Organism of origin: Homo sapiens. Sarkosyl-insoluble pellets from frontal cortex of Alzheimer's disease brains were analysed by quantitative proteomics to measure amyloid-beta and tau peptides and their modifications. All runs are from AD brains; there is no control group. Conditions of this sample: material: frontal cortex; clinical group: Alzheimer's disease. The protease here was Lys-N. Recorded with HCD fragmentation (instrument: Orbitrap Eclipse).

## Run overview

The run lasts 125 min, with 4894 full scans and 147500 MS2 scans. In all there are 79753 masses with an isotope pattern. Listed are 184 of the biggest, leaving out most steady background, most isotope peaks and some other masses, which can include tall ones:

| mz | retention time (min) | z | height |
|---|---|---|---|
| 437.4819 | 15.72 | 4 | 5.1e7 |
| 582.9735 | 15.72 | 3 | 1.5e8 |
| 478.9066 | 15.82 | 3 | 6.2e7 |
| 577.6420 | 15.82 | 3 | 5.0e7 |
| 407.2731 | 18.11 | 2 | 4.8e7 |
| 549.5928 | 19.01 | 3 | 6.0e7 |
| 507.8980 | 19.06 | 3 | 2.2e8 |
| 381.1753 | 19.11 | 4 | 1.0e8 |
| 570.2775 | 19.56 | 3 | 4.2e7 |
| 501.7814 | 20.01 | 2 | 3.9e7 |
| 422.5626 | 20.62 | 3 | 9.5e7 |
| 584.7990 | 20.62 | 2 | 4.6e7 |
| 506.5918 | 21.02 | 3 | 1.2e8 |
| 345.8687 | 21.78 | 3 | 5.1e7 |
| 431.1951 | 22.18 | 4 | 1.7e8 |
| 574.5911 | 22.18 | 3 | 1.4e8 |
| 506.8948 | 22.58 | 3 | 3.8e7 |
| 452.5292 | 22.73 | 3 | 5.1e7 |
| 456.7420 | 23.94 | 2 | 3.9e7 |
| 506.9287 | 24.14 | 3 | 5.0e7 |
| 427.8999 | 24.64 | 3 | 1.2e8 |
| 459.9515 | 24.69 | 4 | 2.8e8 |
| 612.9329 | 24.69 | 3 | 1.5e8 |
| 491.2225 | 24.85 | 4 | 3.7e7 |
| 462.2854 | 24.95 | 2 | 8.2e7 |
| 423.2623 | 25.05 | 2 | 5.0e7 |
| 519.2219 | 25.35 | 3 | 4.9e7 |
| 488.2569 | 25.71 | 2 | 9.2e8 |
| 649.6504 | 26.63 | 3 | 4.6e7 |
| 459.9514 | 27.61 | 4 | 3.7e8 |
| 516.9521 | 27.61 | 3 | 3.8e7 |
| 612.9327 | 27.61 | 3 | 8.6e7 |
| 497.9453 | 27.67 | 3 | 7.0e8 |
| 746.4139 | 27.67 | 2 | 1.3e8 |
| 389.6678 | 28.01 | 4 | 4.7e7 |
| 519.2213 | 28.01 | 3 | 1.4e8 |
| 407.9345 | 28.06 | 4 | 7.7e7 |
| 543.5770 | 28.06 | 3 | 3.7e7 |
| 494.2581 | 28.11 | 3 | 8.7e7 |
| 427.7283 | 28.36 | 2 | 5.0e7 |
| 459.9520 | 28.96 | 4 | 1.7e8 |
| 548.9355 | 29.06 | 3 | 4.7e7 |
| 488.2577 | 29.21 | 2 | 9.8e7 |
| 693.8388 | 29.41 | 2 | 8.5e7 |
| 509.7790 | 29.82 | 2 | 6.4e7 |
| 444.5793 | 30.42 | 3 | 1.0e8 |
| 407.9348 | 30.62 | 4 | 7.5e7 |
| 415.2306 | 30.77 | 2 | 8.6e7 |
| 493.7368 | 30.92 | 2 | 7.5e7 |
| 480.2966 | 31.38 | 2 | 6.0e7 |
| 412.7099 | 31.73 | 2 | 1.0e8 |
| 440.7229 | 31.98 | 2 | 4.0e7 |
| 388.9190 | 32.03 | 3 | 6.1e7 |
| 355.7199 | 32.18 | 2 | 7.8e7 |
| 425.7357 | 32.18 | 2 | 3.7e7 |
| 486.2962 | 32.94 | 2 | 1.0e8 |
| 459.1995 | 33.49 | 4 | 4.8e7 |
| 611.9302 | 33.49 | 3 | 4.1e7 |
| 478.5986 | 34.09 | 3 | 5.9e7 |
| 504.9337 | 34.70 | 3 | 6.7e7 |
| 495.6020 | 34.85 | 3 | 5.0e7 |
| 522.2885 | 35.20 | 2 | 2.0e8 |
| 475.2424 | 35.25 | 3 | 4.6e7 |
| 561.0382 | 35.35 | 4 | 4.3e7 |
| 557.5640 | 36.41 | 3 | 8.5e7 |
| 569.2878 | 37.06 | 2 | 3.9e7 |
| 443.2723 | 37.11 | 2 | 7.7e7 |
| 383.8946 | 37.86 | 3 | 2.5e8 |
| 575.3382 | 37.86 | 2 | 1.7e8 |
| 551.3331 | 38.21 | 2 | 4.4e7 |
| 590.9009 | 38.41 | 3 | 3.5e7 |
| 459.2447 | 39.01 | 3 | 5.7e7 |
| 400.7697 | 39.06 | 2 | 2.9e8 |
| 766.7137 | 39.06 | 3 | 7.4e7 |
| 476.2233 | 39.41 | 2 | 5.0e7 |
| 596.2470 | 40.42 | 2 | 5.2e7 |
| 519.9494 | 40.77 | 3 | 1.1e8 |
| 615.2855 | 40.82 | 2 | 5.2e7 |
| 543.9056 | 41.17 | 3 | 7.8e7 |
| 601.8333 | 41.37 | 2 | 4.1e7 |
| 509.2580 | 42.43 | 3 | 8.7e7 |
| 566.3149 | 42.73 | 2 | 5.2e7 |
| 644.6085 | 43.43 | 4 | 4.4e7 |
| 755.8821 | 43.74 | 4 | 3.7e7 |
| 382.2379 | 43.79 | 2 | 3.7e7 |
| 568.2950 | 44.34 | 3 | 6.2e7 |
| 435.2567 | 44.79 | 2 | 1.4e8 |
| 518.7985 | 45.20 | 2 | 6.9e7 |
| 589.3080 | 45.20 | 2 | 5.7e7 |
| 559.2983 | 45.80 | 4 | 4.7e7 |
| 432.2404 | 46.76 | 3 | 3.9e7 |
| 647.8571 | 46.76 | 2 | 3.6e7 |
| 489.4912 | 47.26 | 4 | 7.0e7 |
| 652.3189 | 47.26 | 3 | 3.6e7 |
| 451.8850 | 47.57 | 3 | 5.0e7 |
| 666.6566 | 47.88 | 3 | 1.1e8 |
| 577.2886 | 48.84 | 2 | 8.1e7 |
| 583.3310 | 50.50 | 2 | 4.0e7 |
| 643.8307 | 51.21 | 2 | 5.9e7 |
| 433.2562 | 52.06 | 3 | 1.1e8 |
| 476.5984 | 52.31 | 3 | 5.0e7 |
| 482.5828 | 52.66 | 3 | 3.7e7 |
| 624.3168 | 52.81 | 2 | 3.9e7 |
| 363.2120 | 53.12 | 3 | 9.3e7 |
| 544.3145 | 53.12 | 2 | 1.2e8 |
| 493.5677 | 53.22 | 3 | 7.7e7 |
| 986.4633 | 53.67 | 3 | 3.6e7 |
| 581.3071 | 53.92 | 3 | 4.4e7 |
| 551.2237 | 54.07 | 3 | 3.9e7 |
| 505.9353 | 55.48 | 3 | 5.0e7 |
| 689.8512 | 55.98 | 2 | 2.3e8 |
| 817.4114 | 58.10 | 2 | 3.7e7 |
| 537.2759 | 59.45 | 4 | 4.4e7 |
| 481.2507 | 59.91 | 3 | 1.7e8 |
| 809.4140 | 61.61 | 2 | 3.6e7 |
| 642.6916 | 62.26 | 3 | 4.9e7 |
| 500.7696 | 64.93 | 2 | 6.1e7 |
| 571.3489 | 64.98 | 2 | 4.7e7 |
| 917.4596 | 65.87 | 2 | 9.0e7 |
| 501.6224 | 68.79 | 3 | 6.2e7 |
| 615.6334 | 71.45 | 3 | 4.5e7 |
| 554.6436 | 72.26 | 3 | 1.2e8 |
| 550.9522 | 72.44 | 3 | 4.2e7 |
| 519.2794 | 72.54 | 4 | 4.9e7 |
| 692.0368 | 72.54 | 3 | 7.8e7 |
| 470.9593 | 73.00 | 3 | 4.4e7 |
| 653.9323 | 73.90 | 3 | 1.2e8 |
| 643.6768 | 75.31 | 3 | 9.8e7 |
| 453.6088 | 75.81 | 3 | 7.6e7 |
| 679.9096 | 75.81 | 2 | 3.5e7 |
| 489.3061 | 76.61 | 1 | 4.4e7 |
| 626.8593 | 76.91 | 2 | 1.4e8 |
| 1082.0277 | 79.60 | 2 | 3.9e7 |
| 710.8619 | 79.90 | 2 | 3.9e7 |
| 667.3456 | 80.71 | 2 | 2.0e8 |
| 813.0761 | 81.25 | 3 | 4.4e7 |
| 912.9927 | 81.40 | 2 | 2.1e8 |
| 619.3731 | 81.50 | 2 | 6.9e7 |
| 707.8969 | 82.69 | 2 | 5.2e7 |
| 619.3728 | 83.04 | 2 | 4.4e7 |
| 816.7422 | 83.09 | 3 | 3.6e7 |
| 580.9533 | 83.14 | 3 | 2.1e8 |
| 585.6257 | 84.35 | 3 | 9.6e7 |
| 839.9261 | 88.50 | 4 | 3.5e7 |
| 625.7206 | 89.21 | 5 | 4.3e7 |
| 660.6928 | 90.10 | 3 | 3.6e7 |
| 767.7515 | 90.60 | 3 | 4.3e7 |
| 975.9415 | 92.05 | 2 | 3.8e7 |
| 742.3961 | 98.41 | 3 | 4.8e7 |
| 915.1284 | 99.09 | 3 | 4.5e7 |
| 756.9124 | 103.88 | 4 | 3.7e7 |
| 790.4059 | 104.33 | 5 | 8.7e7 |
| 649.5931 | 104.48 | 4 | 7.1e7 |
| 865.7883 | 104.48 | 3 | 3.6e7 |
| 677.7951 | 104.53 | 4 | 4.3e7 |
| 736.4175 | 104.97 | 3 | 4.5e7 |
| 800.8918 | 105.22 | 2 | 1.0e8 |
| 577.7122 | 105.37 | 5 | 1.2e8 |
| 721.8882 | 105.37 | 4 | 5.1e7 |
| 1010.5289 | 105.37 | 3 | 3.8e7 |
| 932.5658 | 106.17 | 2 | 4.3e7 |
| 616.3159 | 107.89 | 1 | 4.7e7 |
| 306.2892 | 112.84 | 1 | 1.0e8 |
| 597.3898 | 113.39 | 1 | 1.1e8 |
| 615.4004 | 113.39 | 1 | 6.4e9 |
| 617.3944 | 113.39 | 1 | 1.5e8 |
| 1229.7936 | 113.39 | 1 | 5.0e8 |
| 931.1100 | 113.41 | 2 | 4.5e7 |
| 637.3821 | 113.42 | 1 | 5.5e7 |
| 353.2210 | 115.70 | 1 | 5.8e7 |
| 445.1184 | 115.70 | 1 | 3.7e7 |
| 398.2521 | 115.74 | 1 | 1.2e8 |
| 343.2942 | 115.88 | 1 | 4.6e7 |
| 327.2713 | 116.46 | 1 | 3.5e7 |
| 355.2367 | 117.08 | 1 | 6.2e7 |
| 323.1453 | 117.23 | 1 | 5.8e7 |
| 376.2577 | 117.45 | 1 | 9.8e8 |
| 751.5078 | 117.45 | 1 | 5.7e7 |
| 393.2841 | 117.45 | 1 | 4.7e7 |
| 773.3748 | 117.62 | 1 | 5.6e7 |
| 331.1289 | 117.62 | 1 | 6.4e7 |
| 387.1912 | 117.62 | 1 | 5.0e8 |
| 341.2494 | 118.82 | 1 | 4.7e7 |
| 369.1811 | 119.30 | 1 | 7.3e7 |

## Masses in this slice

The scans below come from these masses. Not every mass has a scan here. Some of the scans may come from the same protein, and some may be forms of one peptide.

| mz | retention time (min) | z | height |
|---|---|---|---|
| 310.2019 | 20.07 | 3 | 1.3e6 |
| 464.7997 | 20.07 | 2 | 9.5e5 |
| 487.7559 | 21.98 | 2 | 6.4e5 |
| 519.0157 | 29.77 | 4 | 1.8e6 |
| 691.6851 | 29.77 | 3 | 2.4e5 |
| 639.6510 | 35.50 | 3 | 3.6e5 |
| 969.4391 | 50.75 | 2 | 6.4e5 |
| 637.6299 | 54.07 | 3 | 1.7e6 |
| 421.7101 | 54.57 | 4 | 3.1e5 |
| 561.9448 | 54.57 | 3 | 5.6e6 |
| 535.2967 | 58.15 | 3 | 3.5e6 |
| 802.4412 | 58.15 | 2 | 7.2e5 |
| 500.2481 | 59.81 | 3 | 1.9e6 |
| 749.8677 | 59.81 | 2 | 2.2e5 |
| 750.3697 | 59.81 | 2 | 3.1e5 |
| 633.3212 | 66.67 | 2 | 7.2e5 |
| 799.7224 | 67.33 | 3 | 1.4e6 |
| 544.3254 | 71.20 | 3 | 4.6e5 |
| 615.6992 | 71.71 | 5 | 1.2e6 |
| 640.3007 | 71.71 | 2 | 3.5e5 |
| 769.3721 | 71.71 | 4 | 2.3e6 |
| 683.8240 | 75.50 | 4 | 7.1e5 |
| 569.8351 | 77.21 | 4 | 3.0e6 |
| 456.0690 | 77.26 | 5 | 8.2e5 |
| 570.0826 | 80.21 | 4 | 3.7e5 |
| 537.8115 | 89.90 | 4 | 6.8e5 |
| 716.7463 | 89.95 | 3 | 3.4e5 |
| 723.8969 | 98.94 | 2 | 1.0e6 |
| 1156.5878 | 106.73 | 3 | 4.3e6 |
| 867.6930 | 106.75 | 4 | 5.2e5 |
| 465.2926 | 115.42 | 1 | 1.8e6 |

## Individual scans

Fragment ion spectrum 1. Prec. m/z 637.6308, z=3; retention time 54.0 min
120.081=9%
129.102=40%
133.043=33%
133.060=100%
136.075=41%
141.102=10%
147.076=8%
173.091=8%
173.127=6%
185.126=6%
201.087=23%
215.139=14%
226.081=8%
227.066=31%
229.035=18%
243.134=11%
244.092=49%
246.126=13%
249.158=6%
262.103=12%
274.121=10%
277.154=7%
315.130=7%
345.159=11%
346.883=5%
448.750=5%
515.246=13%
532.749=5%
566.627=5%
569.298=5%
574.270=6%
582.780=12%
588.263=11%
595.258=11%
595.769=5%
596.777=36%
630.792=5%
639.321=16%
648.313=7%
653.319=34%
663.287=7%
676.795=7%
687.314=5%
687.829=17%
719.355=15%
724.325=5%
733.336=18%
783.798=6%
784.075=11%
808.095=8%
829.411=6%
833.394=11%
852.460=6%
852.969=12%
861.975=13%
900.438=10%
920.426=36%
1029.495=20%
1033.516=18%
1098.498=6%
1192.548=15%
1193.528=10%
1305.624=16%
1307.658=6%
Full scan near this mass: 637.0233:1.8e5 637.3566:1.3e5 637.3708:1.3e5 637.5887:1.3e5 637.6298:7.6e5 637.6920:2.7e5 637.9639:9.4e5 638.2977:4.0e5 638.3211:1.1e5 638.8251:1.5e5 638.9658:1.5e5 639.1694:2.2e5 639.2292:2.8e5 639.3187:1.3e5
Best match: KVDKNDEAEYIC(cam)IAEN 99%
From: Neural cell adhesion molecule 1 (NCAM1, P13591)
Interpreted peaks:
133.043 immonium C(cam)
133.060 y1
136.075 immonium Y
173.091 int EA-CO
185.126 int IA
201.087 int EA
244.092 y2-H2O
246.126 int IC(cam)-CO
249.158 int YI-CO
262.103 y2
274.121 int IC(cam)
277.154 int YI
315.130 y3-H2O
345.159 int C(cam)IA
515.246 b9(2+)
588.263 b10-NH3(2+)
596.777 b10(2+)
653.319 b11(2+)
724.325 b12-H2O(2+)
733.336 b12(2+)
829.411 b7
900.438 b8
1029.495 b9
1192.548 b10
1193.528 y10-H2O
1305.624 b11

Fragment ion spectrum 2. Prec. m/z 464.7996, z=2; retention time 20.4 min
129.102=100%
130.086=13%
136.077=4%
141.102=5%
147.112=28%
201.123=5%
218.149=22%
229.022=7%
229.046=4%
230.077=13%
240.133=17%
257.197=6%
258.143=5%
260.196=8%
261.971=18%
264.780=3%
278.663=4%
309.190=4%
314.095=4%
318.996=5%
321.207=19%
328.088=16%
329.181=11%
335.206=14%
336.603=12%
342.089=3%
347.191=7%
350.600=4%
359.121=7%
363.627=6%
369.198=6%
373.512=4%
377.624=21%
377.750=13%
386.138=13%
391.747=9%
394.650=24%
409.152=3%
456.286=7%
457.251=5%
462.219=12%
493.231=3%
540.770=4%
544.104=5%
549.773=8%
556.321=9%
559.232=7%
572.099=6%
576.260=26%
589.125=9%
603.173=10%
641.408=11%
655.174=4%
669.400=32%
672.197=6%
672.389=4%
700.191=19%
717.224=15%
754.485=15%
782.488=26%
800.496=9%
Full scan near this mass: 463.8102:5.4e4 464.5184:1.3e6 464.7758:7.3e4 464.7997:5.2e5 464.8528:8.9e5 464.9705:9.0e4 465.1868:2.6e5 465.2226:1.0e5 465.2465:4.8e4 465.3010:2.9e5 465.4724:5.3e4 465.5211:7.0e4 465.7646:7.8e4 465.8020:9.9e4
Best match: KGRDVILK 85%
From: Neural cell adhesion molecule 1 (NCAM1, P13591)
Interpreted peaks:
129.102 y1-H2O
130.086 y1-NH3
147.112 y1
260.196 y2
278.663 b5(2+)
335.206 b6(2+)
391.747 b7(2+)
456.286 parent-NH3(2+)
457.251 b4
556.321 b5
641.408 a6
669.400 b6
782.488 b7
800.496 y7

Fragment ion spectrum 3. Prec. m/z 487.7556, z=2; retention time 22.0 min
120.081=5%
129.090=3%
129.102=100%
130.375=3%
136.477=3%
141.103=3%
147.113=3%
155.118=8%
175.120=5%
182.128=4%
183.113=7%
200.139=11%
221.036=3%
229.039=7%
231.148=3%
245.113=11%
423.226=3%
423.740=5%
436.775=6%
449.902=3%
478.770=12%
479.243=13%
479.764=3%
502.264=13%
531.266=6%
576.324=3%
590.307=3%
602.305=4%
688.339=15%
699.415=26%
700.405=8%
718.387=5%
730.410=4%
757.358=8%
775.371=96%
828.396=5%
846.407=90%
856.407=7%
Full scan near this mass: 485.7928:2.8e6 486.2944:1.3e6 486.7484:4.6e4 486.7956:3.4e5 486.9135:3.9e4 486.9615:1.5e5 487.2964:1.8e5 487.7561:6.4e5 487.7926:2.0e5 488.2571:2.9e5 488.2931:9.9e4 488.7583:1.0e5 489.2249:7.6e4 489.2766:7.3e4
Best match: KASWTRPE 98%
From: Neural cell adhesion molecule 1 (NCAM1, P13591)
Interpreted peaks:
182.128 b2-H2O
183.113 b2-NH3
200.139 b2
245.113 y2
479.243 parent-NH3(2+)
502.264 y4
531.266 int SWTR
688.339 y5
757.358 y6-H2O
775.371 y6
828.396 y7-H2O
846.407 y7

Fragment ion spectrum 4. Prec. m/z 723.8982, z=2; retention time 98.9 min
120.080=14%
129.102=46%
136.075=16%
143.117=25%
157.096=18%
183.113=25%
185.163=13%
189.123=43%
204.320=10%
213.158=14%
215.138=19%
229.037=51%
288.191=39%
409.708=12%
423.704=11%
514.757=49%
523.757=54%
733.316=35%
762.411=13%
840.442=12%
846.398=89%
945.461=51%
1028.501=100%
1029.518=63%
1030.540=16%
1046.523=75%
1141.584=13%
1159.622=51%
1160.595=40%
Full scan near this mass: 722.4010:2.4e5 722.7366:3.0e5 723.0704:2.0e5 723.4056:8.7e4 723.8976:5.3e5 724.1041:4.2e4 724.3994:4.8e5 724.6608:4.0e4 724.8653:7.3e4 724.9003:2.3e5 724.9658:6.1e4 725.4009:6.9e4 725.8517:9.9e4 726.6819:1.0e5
Best match: KEASMEGIVTIVGL 90%
From: Neural cell adhesion molecule 1 (NCAM1, P13591)
Interpreted peaks:
129.102 int VG-CO
157.096 int VG
185.163 int IV-CO
189.123 y2
213.158 int IV
215.138 int TI
288.191 y3
423.704 b8(2+)
514.757 b10-H2O(2+)
523.757 b10(2+)
733.316 b7
846.398 b8
945.461 b9
1028.501 b10-H2O
1046.523 b10
1141.584 b11-H2O

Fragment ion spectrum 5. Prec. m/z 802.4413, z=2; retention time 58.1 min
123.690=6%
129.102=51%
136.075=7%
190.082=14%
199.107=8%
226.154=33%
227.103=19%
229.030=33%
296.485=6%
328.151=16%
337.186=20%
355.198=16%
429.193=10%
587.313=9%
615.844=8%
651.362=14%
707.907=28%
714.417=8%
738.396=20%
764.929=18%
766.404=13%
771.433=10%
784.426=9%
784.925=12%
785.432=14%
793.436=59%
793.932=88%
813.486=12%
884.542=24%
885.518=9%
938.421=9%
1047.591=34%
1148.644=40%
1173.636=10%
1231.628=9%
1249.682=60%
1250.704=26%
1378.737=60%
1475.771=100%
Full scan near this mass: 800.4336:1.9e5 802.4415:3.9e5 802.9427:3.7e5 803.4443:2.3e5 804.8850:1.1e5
Best match: KPETTYAVRLAALNG 99%
From: Neural cell adhesion molecule 1 (NCAM1, P13591)
Interpreted peaks:
136.075 immonium Y
190.082 y2
199.107 int PE-CO
226.154 b2
227.103 int PE
328.151 int PET
337.186 b3-H2O
355.198 b3
615.844 b11(2+)
651.362 b12(2+)
707.907 b13(2+)
714.417 y7
738.396 y14(2+)
764.929 b14(2+)
793.436 parent-H2O(2+)
793.932 parent-NH3(2+)
813.486 y8
884.542 y9
1047.591 y10
1148.644 y11
1249.682 y12
1378.737 y13
1475.771 y14

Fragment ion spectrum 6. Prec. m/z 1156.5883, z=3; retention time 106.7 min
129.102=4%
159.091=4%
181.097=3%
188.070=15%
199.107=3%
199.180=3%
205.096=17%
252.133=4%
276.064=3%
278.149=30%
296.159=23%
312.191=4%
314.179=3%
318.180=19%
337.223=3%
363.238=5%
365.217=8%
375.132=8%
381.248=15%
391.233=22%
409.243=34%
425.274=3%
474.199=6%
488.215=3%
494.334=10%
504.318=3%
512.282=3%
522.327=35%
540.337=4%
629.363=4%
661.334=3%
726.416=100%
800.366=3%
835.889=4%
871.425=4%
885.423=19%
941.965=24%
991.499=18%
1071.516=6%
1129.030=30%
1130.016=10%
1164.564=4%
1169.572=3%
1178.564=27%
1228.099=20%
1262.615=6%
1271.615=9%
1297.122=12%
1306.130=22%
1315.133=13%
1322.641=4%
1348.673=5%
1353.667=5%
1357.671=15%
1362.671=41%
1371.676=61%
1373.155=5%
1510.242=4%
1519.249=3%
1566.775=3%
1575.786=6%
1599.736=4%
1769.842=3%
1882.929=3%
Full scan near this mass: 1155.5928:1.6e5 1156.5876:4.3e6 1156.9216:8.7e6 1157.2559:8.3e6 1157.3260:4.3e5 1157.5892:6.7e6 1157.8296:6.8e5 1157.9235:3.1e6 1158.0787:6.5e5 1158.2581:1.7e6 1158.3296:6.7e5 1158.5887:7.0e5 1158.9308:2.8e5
Best match: KNAPTPQEFREGEDAVIVC(cam)DVVSSLPPTIIW 99%
From: Neural cell adhesion molecule 1 (NCAM1, P13591)
Interpreted peaks:
159.091 immonium W
181.097 int PT-H2O
199.107 int PT
205.096 y1
276.064 int C(cam)D
278.149 int PTP-H2O
296.159 int PTP
312.191 int PTI
314.179 b3
318.180 y2
375.132 int VC(cam)D
409.243 int LPPT
425.274 int PTII
474.199 int VC(cam)DV
488.215 int IVC(cam)D
512.282 b5
522.327 int PPTII
629.363 y5
726.416 y6
800.366 b14(2+)
835.889 b15(2+)
885.423 b16(2+)
941.965 b17(2+)
991.499 b18(2+)
1071.516 b19(2+)
1129.030 b20(2+)
1178.564 b21(2+)
1228.099 b22(2+)
1262.615 b23-H2O(2+)
1271.615 b23(2+)
1306.130 b24-H2O(2+)
1315.133 b24(2+)
1357.671 y24-NH3(2+)
1362.671 b25-H2O(2+)
1371.676 b25(2+)
1510.242 b28-H2O(2+)
1519.249 b28(2+)
1566.775 b29-H2O(2+)
1575.786 b29(2+)
1599.736 b14
1769.842 b16
1882.929 b17

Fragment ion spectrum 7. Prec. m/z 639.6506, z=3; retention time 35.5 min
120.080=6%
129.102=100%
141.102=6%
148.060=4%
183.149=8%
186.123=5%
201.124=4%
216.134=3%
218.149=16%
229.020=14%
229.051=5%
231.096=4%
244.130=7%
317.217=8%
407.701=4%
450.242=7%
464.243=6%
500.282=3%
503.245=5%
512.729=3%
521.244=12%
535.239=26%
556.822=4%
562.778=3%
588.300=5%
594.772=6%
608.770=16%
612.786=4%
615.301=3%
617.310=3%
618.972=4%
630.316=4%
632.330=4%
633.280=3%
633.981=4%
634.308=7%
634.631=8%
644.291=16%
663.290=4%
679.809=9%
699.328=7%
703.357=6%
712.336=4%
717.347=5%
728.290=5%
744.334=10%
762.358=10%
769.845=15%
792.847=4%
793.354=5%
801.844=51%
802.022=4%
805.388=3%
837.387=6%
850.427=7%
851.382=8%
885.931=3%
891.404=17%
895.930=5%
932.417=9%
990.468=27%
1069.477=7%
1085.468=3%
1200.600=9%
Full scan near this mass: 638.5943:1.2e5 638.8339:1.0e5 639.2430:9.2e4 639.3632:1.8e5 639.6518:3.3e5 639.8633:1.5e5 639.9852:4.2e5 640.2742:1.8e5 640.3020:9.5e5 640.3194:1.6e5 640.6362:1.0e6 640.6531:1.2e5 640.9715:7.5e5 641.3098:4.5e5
Best match: KDESKEPIVEVRTEEE 99%
From: Neural cell adhesion molecule 1 (NCAM1, P13591)
Interpreted peaks:
148.060 y1
216.134 a2
244.130 b2
407.701 b7(2+)
464.243 b8(2+)
588.300 b5
633.981 parent-NH3(3+)
663.290 y5
699.328 b6-H2O
717.347 b6
762.358 y6
885.931 y15-H2O(2+)
891.404 y7
990.468 y8
1200.600 y10

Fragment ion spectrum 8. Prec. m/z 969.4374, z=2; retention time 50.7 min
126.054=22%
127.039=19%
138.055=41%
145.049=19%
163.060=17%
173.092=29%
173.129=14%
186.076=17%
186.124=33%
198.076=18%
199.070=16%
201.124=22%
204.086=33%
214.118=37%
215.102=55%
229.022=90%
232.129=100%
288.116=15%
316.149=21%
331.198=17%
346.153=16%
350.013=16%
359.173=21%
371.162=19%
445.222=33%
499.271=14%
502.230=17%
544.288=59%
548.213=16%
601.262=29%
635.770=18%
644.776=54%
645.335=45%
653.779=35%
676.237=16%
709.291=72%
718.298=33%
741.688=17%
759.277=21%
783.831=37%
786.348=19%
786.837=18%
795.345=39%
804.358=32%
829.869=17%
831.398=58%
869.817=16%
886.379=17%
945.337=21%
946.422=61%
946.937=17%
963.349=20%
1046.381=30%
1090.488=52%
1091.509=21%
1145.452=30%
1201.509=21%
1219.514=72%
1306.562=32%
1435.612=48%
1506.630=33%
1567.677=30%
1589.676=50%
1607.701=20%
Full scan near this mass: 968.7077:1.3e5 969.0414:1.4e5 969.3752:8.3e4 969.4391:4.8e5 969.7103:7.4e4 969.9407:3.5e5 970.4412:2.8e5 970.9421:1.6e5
Best match: (cam)-KC(cam)VVTGEDGSESEATVNV 65%; else K(cam)C(cam)VVTGEDGSESEATVNV 25%
Positional isomers that this scan does not fully resolve.
From: Neural cell adhesion molecule 1 (NCAM1, P13591)
Interpreted peaks (best match):
173.092 int AT
173.129 int VT-CO
186.124 b1
201.124 int VT
214.118 y2-H2O
215.102 y2-NH3
232.129 y2
288.116 int TGE
331.198 y3
346.153 b2
359.173 int C(cam)VV
445.222 b3
502.230 b9(2+)
544.288 b4
601.262 b11-H2O(2+)
644.776 b12-H2O(2+)
645.335 b5
653.779 b12(2+)
709.291 b13-H2O(2+)
718.298 b13(2+)
795.345 b15-H2O(2+)
804.358 b15(2+)
831.398 b7
946.422 b8
1090.488 b10
1201.509 b11-H2O
1219.514 b11
1306.562 b12
1435.612 b13
1506.630 b14
1589.676 b15-H2O
1607.701 b15

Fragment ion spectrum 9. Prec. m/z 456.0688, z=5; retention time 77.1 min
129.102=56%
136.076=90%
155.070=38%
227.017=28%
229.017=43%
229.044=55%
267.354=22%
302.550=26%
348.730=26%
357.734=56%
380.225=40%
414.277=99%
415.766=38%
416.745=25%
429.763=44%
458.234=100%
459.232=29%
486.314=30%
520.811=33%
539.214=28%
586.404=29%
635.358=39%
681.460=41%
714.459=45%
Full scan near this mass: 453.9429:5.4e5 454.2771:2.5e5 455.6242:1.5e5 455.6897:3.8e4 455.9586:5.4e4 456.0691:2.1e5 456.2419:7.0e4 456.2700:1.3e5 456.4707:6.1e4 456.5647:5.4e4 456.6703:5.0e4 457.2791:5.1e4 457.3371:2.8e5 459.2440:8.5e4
Best match: KDVRFIVLSNNYLQIRGIK 90%
From: Neural cell adhesion molecule 1 (NCAM1, P13591)
Interpreted peaks:
129.102 y1-H2O
136.076 immonium Y
357.734 y6(2+)
380.225 b6(2+)
414.277 y7(2+)
429.763 b7(2+)
520.811 b9-H2O(2+)
586.404 y5
635.358 b11-NH3(2+)
714.459 y6

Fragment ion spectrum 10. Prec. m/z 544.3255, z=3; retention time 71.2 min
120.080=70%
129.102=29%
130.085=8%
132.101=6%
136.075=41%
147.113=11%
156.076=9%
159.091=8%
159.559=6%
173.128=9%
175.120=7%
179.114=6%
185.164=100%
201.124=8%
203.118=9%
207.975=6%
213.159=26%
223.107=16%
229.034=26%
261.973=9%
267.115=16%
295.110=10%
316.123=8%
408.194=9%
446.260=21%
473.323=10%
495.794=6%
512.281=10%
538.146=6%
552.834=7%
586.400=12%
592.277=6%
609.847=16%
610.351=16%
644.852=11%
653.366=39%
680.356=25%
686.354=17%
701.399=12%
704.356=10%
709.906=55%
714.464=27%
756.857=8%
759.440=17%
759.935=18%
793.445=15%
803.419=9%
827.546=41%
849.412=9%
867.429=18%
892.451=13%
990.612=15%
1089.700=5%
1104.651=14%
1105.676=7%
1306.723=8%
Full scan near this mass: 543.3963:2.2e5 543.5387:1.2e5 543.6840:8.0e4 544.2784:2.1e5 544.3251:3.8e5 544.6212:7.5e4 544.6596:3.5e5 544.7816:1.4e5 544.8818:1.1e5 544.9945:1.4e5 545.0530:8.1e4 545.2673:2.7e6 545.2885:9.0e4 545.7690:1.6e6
Best match: IVLSNNYLQIRGIK 99%
From: Neural cell adhesion molecule 1 (NCAM1, P13591)
Interpreted peaks:
129.102 y1-H2O
130.085 y1-NH3
136.075 immonium Y
147.113 y1
173.128 int LS-CO
185.164 a2
201.124 int LS
213.159 b2
316.123 int SNN
473.323 y4
552.834 y9(2+)
586.400 y5
609.847 y10(2+)
610.351 y10(2+) M+1
644.852 y11-NH3(2+)
653.366 y11(2+)
701.399 y12-NH3(2+)
709.906 y12(2+)
714.464 y6
759.440 y13(2+)
759.935 y13(2+) M+1
827.546 y7
990.612 y8
1104.651 y9

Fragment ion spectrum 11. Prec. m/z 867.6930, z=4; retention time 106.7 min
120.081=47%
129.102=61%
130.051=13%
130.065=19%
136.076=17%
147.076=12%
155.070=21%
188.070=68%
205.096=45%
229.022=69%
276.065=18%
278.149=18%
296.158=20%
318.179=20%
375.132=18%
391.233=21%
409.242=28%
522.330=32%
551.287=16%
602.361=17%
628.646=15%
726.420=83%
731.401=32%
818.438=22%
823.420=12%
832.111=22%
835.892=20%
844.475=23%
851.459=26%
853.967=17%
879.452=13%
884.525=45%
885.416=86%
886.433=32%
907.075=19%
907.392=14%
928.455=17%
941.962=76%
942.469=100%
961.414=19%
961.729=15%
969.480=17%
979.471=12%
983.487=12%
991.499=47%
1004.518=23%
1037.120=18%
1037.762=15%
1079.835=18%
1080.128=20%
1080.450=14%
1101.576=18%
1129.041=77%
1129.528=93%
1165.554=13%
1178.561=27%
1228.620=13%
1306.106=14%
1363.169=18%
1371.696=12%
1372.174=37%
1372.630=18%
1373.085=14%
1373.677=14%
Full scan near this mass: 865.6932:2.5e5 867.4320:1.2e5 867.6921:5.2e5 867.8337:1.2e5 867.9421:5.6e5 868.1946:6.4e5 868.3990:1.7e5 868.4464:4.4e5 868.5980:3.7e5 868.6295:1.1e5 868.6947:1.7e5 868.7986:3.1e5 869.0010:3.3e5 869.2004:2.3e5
Same neutral mass as scan 6, in a different charge state and at about the same time. Shared peaks include scan 6's b17(2+), b18(2+), b20(2+), b21(2+), b25(2+), y1, y2 and y6.
Best match: KNAPTPQEFREGEDAVIVC(cam)DVVSSLPPTIIW 90%
From: Neural cell adhesion molecule 1 (NCAM1, P13591)
Interpreted peaks:
120.081 immonium F
205.096 y1
278.149 int PTP-H2O
296.158 int PTP
318.179 y2
375.132 int VC(cam)D
409.242 int LPPT
522.330 int PPTII
726.420 y6
835.892 b15(2+)
885.416 b16(2+)
941.962 b17(2+)
942.469 b17(2+) M+1
979.471 b27(3+)
991.499 b18(2+)
1129.041 b20(2+)
1178.561 b21(2+)
1306.106 b24-H2O(2+)
1363.169 b25-NH3(2+)
1371.696 b25(2+)

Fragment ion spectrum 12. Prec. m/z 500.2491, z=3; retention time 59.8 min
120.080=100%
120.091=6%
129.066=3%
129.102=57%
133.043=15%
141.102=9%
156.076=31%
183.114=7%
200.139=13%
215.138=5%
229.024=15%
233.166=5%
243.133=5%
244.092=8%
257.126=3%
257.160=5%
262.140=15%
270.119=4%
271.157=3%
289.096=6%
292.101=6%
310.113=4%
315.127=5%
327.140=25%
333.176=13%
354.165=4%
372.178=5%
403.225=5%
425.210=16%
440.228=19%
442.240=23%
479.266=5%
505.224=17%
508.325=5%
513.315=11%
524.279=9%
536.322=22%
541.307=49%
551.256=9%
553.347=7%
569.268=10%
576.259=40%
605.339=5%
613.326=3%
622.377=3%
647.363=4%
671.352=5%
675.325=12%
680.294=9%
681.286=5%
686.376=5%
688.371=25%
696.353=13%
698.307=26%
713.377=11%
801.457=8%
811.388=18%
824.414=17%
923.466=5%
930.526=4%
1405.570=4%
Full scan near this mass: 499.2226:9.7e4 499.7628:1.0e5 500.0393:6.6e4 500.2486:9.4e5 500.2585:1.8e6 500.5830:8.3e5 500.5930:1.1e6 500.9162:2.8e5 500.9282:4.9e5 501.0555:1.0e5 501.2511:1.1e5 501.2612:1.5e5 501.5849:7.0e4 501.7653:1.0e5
Best match: KFFLC(cam)QVAGDAKD 99%
From: Neural cell adhesion molecule 1 (NCAM1, P13591)
Interpreted peaks:
120.080 immonium F
133.043 immonium C(cam)
244.092 int AGD
262.140 y2
315.127 int AGDA
333.176 y3
505.224 y5
508.325 a4
536.322 b4
576.259 y6
675.325 y7
696.353 b5
824.414 b6

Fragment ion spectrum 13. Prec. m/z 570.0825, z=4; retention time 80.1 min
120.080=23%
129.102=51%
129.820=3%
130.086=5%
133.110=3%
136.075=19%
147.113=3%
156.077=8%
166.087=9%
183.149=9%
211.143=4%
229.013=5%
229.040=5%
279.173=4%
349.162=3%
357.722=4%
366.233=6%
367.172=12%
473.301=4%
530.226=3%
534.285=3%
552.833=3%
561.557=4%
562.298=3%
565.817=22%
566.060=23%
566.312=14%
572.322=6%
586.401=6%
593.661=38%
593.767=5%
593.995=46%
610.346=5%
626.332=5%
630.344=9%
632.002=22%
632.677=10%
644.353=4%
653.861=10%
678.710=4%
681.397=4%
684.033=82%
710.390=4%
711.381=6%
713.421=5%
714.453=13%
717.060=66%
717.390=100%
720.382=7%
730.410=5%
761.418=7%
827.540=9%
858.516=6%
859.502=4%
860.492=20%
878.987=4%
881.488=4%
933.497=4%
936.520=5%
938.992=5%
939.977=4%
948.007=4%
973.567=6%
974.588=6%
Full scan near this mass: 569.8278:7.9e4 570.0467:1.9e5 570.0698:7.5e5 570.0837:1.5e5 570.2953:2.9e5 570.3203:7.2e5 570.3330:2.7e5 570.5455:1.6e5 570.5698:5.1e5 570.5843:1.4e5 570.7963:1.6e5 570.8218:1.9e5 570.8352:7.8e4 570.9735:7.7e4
Compared with scan 10, this peptide measures about 646.35 Da heavier. Shared peaks include that scan's y1, y5, y6, y7 and y9(2+).
Best match: KDVRFIVLSN(deam)NYLQIRGIK 80%; else KDVRFIVLSNN(deam)YLQIRGIK 20%
Positional isomers that this scan does not fully resolve.
From: Neural cell adhesion molecule 1 (NCAM1, P13591)
Interpreted peaks (best match):
120.080 immonium F
129.102 y1-H2O
130.086 y1-NH3
136.075 immonium Y
147.113 y1
552.833 y9(2+)
565.817 parent-NH3(4+)
586.401 y5
610.346 y10(2+)
644.353 b11(2+)
653.861 y11(2+)
710.390 y12(2+)
714.453 y6
827.540 y7
858.516 b7
881.488 y15-NH3(2+)
973.567 y8-NH3

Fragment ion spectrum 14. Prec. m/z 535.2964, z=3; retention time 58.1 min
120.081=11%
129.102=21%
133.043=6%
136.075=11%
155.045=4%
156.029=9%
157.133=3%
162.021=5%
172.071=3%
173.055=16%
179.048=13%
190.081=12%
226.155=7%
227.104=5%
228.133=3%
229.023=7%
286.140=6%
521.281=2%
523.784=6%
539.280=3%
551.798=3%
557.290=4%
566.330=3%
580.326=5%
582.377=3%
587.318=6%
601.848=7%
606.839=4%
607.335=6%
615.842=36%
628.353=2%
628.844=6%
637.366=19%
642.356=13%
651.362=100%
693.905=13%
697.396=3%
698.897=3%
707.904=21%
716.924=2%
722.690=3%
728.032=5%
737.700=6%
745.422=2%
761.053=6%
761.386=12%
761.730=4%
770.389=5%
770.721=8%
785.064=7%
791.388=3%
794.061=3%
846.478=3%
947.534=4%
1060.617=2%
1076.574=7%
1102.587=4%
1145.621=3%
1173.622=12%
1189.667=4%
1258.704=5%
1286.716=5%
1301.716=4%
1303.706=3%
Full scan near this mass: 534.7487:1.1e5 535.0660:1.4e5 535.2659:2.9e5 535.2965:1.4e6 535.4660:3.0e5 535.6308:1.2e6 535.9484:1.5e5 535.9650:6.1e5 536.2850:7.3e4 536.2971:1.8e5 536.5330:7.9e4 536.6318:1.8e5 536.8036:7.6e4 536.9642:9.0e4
Same neutral mass as scan 5, at another charge and at about the same time. Shared peaks include scan 5's b2, b11(2+), b12(2+), b13(2+) and y2.
Best match: KPETTYAVRLAALNG 99%
From: Neural cell adhesion molecule 1 (NCAM1, P13591)
Interpreted peaks:
136.075 immonium Y
172.071 y2-H2O
173.055 y2-NH3
190.081 y2
226.155 b2
228.133 int LN
286.140 y3-NH3
523.784 b9(2+)
539.280 b5-H2O
557.290 b5
580.326 b10(2+)
606.839 b11-H2O(2+)
607.335 b11-NH3(2+)
615.842 b11(2+)
642.356 b12-H2O(2+)
651.362 b12(2+)
697.396 y7-NH3
698.897 b13-H2O(2+)
707.904 b13(2+)
791.388 b7
1301.716 b12

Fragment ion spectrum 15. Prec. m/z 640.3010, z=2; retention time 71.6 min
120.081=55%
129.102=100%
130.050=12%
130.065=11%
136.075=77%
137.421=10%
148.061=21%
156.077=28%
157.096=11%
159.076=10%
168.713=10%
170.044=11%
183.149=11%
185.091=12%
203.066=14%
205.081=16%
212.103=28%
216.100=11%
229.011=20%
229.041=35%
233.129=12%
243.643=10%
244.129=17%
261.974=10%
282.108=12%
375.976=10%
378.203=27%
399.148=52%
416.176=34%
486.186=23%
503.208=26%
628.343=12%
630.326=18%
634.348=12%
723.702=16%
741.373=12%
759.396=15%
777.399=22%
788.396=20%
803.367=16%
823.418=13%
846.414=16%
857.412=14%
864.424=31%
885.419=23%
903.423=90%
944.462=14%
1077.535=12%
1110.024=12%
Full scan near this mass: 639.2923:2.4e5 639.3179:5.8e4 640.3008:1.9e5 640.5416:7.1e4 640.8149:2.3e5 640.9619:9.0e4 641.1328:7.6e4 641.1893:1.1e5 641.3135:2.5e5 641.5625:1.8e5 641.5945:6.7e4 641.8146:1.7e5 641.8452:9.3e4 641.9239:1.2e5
Best match: KDISWFSPNGE 99%
From: Neural cell adhesion molecule 1 (NCAM1, P13591)
Interpreted peaks:
120.081 immonium F
130.050 y1-H2O
148.061 y1
205.081 y2
244.129 b2
399.148 y4-NH3
416.176 y4
486.186 y5-NH3
503.208 y5
630.326 b5
777.399 b6
846.414 b7-H2O
864.424 b7
944.462 b8-NH3

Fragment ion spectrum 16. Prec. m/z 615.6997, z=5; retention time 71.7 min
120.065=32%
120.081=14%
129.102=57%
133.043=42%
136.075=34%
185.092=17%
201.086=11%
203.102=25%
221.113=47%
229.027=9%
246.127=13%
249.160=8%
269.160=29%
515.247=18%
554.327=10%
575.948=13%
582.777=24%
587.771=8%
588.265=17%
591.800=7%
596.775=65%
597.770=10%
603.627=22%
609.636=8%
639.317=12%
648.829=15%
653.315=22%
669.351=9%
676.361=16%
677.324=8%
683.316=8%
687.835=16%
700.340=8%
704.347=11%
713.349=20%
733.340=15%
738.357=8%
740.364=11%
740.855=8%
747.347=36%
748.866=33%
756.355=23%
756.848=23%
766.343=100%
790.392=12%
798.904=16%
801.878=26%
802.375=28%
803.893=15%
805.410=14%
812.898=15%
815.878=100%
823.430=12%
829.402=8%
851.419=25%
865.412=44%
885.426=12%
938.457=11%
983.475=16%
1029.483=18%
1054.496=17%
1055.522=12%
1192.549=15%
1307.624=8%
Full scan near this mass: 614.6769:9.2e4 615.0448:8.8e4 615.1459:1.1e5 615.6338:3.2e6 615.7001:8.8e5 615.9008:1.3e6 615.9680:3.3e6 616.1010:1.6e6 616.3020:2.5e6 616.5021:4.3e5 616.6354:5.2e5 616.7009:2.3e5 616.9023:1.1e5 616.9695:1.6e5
Against scan 1, this peptide measures about 1163.59 Da heavier. Shared peaks include that scan's b7, b9, b9(2+), b10, b10(2+), b11(2+) and b12(2+).
Best match: KVDKNDEAEYIC(cam)IAENKAGEQDATIHL 99%
From: Neural cell adhesion molecule 1 (NCAM1, P13591)
Interpreted peaks:
133.043 immonium C(cam)
136.075 immonium Y
269.160 y2
515.247 b9(2+)
554.327 y5
587.771 b10-H2O(2+)
588.265 b10-NH3(2+)
591.800 y11(2+)
596.775 b10(2+)
648.829 y12(2+)
653.315 b11(2+)
669.351 y6
704.347 y13-H2O(2+)
713.349 y13(2+)
733.340 b12(2+)
740.364 y14-NH3(2+)
748.866 y14(2+)
805.410 y15(2+)
829.402 b7
885.426 y16(2+)
983.475 y9
1029.483 b9
1192.549 b10

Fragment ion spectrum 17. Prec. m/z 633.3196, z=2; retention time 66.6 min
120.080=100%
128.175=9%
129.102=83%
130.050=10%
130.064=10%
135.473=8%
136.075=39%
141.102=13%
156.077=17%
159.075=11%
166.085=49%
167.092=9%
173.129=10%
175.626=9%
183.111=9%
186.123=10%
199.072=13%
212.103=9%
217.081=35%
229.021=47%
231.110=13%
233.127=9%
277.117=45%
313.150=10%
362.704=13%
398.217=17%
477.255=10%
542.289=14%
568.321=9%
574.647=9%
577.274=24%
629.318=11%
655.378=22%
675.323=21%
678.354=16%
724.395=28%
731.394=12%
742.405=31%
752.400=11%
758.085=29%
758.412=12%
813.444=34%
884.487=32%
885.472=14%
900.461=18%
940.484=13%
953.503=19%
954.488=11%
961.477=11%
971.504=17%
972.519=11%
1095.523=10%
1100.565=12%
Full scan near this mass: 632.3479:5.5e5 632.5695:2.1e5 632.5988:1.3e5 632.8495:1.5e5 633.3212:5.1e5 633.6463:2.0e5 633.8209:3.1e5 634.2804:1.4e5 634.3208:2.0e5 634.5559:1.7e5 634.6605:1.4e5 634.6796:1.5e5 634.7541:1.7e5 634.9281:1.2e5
Best match: GKGLGEISAASEF 70%; else KGLGE(cam)ISAASEF 15%
Different peptides fit this precursor.
Interpreted peaks (best match):
120.080 immonium F
159.075 int SA
166.085 y1
186.123 b2
199.072 int SE-H2O
217.081 int SE
277.117 y2-H2O
362.704 b8-H2O(2+)
398.217 b9-H2O(2+)
477.255 b11-H2O(2+)
542.289 b6
655.378 b7
724.395 b8-H2O
742.405 b8
813.444 b9
884.487 b10
953.503 b11-H2O
954.488 b11-NH3
971.504 b11
1100.565 b12

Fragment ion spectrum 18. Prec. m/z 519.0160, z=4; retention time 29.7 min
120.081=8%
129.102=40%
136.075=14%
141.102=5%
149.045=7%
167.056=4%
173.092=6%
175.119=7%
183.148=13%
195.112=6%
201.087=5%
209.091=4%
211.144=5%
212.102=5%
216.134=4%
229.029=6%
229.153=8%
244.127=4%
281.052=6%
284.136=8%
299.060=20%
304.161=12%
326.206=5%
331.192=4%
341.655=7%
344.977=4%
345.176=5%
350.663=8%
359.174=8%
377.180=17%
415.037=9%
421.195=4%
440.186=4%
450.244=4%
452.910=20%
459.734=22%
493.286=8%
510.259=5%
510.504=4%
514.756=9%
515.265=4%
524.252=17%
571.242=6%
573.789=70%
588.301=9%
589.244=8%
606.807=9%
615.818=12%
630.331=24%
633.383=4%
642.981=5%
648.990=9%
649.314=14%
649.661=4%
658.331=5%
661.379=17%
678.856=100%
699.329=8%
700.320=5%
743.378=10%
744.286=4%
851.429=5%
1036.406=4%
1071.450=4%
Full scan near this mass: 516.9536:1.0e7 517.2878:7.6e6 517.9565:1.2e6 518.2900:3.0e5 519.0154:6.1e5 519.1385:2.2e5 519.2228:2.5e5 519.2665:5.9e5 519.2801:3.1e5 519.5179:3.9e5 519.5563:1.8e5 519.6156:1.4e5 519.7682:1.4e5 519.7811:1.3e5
Against scan 7, the neutral mass is about 156.10 Da heavier. Shared peaks include scan 7's b2 and b5. Moved by the same mass: scan 7's y1 to 304.161 (y2 here).
Best match: KDESKEPIVEVRTEEER 99%
From: Neural cell adhesion molecule 1 (NCAM1, P13591)
Interpreted peaks:
175.119 y1
183.148 int PI-CO
211.144 int PI
216.134 a2
244.127 b2
304.161 y2
345.176 a3
350.663 b6-NH3(2+)
359.174 b6(2+)
452.910 y11(3+)
459.734 y7(2+)
514.756 parent-NH3(4+)
524.252 y8(2+)
573.789 y9(2+)
588.301 b5
630.331 y10(2+)
648.990 y16(3+)
678.856 y11(2+)
699.329 b6-H2O
700.320 b6-NH3
743.378 y12(2+)

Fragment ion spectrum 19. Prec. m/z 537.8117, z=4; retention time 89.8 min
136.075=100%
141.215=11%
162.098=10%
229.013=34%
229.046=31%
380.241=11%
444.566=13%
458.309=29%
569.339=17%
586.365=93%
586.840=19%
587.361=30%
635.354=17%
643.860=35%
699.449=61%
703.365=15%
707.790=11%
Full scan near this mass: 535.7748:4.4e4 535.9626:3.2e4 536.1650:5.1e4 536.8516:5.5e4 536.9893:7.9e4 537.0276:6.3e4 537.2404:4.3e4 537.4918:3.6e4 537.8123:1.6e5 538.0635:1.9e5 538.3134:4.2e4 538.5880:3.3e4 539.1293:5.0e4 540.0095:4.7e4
Best match: KDVRFIVLSNNYLQIRGI 90%
From: Neural cell adhesion molecule 1 (NCAM1, P13591)
Interpreted peaks:
136.075 immonium Y
458.309 y4
569.339 y5-NH3
586.365 y5
586.840 b10(2+)
635.354 b11-NH3(2+)
643.860 b11(2+)
699.449 y6

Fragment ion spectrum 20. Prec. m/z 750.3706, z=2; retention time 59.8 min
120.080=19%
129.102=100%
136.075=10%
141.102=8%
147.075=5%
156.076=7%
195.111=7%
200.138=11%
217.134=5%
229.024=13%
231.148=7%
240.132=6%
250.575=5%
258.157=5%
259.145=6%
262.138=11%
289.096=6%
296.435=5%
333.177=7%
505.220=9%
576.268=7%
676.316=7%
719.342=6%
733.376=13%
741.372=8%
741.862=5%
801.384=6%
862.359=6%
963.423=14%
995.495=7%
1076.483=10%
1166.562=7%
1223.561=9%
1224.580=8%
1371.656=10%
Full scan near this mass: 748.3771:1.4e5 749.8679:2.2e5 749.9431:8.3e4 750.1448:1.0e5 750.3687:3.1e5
Best match: KFFLC(cam)QVAGDAKD isolated at M+1 99%
From: Neural cell adhesion molecule 1 (NCAM1, P13591)
Interpreted peaks:
120.080 immonium F
258.157 b2-H2O
259.145 b2-NH3
262.138 y2
333.177 y3
505.220 y5
576.268 y6
741.372 parent-NH3(2+)
963.423 y9
1076.483 y10
1166.562 b10
1223.561 y11

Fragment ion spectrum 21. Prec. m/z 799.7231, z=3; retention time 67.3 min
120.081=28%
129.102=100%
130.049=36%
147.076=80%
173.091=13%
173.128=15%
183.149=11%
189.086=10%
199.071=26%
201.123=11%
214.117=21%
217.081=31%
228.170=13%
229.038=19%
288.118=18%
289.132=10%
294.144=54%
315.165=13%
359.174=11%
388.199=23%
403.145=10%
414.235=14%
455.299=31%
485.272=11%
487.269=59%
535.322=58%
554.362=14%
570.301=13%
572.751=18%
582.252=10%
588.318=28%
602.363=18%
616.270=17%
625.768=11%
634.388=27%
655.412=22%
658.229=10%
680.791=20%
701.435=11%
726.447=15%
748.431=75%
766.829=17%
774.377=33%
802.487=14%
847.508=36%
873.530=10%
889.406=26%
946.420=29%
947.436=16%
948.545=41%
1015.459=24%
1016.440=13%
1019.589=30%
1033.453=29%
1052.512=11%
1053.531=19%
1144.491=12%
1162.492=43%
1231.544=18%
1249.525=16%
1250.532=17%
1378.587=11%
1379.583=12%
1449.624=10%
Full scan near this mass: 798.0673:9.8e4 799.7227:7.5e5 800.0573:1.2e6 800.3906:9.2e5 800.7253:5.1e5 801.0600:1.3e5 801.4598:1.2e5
Best match: KC(cam)VVTGEDGSESEATVNVKIFQ 99%
From: Neural cell adhesion molecule 1 (NCAM1, P13591)
Interpreted peaks:
120.081 immonium F
130.049 y1-NH3
147.076 y1
173.091 int AT
173.128 int VT-CO
189.086 int SE-CO
199.071 int SE-H2O
201.123 int VT
214.117 int VN
217.081 int SE
228.170 int VK
288.118 int TGE
289.132 b2
294.144 y2
315.165 int TVN
359.174 int C(cam)VV
388.199 b3
403.145 int TGED
414.235 int TVNV
455.299 int NVKI
487.269 b4
535.322 y4
570.301 b5-H2O
572.751 b11-H2O(2+)
588.318 b5
616.270 b12-H2O(2+)
634.388 y5
680.791 b13-H2O(2+)
748.431 y6
766.829 b15-H2O(2+)
774.377 b7
847.508 y7
889.406 b8
946.420 b9
947.436 y18-NH3(2+)
948.545 y8
1015.459 b10-H2O
1016.440 b10-NH3
1019.589 y9
1033.453 b10
1052.512 b20(2+)
1144.491 b11-H2O
1162.492 b11
1231.544 b12-H2O
1249.525 b12
1250.532 b12 M+1
1378.587 b13
1379.583 b13 M+1
1449.624 b14

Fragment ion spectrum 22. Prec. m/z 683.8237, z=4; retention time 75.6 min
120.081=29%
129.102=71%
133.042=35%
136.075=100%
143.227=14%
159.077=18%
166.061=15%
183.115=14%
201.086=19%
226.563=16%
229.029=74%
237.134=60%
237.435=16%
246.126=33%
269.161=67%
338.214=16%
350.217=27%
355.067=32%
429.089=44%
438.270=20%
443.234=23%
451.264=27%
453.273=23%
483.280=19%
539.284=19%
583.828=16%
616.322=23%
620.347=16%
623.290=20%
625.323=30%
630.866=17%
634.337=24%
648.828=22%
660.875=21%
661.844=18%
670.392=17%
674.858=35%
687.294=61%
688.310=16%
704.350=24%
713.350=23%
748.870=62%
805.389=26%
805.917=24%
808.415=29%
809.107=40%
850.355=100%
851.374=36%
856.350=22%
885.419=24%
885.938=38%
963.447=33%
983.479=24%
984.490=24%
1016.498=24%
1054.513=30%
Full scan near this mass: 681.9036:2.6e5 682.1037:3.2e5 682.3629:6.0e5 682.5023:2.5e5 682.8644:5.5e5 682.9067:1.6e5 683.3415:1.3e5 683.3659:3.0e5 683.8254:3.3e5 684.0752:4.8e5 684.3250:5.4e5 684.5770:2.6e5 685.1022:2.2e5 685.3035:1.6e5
Compared with scan 16, the neutral mass is about 342.20 Da lighter. Shared peaks include that scan's y2, y9, y12(2+), y13(2+), y14(2+) and y16(2+). Shifted by that mass: scan 16's b9 to 687.294 (b6 here), b10 to 850.355 (b7 here).
Best match: KNDEAEYIC(cam)IAENKAGEQDATIHL 90%
From: Neural cell adhesion molecule 1 (NCAM1, P13591)
Interpreted peaks:
133.042 immonium C(cam)
136.075 immonium Y
269.161 y2
623.290 y22(4+)
648.828 y12(2+)
687.294 b6
704.350 y13-H2O(2+)
713.350 y13(2+)
748.870 y14(2+)
850.355 b7
885.419 y16(2+)
963.447 b8
983.479 y9
984.490 y9 M+1
1054.513 y10

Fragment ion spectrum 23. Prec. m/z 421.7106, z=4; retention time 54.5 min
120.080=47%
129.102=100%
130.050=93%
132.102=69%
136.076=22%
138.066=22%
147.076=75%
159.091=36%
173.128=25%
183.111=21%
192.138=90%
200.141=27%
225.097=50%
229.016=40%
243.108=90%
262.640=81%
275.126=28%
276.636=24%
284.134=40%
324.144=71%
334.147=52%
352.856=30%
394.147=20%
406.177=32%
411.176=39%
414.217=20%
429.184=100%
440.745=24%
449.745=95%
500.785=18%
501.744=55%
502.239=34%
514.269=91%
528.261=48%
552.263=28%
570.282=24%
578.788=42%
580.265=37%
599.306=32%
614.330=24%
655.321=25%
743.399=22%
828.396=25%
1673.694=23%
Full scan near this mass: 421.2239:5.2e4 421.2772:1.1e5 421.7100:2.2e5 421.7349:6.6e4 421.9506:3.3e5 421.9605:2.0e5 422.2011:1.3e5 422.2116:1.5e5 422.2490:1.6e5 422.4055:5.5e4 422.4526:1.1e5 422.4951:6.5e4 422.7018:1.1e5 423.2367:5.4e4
Best match: KAEWRAVGEEVWHS 90%
From: Neural cell adhesion molecule 1 (NCAM1, P13591)
Interpreted peaks:
159.091 immonium W
183.111 b2-NH3
200.141 b2
225.097 y2-H2O
243.108 y2
411.176 y3-H2O
429.184 y3
440.745 b8-H2O(2+)
449.745 b8(2+)
514.269 b9(2+)
528.261 y4
570.282 b10-NH3(2+)
578.788 b10(2+)

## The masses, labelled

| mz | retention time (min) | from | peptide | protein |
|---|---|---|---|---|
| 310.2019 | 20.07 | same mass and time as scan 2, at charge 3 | KGRDVILK | NCAM1 |
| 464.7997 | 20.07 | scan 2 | KGRDVILK | NCAM1 |
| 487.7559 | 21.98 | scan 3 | KASWTRPE | NCAM1 |
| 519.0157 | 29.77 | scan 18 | KDESKEPIVEVRTEEER | NCAM1 |
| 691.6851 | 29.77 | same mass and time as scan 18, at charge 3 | KDESKEPIVEVRTEEER | NCAM1 |
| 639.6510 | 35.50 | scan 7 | KDESKEPIVEVRTEEE | NCAM1 |
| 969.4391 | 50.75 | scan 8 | (cam)-KC(cam)VVTGEDGSESEATVNV (site uncertain) | NCAM1 |
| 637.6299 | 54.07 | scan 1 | KVDKNDEAEYIC(cam)IAEN | NCAM1 |
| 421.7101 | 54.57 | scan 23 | KAEWRAVGEEVWHS | NCAM1 |
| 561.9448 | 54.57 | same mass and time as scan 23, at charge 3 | KAEWRAVGEEVWHS | NCAM1 |
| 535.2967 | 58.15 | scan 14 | KPETTYAVRLAALNG | NCAM1 |
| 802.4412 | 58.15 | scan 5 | KPETTYAVRLAALNG | NCAM1 |
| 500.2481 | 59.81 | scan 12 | KFFLC(cam)QVAGDAKD | NCAM1 |
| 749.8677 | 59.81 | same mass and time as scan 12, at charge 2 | KFFLC(cam)QVAGDAKD | NCAM1 |
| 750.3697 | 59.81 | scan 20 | KFFLC(cam)QVAGDAKD isolated at M+1 | NCAM1 |
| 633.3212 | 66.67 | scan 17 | GKGLGEISAASEF (uncertain) | - |
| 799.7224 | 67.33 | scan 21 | KC(cam)VVTGEDGSESEATVNVKIFQ | NCAM1 |
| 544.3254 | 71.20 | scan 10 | IVLSNNYLQIRGIK | NCAM1 |
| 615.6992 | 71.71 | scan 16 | KVDKNDEAEYIC(cam)IAENKAGEQDATIHL | NCAM1 |
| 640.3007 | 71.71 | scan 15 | KDISWFSPNGE | NCAM1 |
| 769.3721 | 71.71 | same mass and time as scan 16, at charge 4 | KVDKNDEAEYIC(cam)IAENKAGEQDATIHL | NCAM1 |
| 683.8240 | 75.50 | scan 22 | KNDEAEYIC(cam)IAENKAGEQDATIHL | NCAM1 |
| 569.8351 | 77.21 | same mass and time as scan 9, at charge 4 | KDVRFIVLSNNYLQIRGIK | NCAM1 |
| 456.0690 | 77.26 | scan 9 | KDVRFIVLSNNYLQIRGIK | NCAM1 |
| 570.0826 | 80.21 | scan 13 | KDVRFIVLSN(deam)NYLQIRGIK (site uncertain) | NCAM1 |
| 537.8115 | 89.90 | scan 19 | KDVRFIVLSNNYLQIRGI | NCAM1 |
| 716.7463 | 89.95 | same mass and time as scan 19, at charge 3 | KDVRFIVLSNNYLQIRGI | NCAM1 |
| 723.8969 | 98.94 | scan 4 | KEASMEGIVTIVGL | NCAM1 |
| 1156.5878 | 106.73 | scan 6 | KNAPTPQEFREGEDAVIVC(cam)DVVSSLPPTIIW | NCAM1 |
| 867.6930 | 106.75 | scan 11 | KNAPTPQEFREGEDAVIVC(cam)DVVSSLPPTIIW | NCAM1 |
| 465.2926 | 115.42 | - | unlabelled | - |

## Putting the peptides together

- Scans 1, 2, 3, 4, 5, 6, 7, 8, 9, 10, 11, 12, 13, 14, 15, 16, 18, 19, 20, 21, 22 and 23: 18 peptides of Neural cell adhesion molecule 1 (NCAM1, P13591). These scans cover residues 37-60, 95-116, 121-151, 154-180, 276-302, 353-360, 544-557, 563-591 and 781-797 of its 858 residues.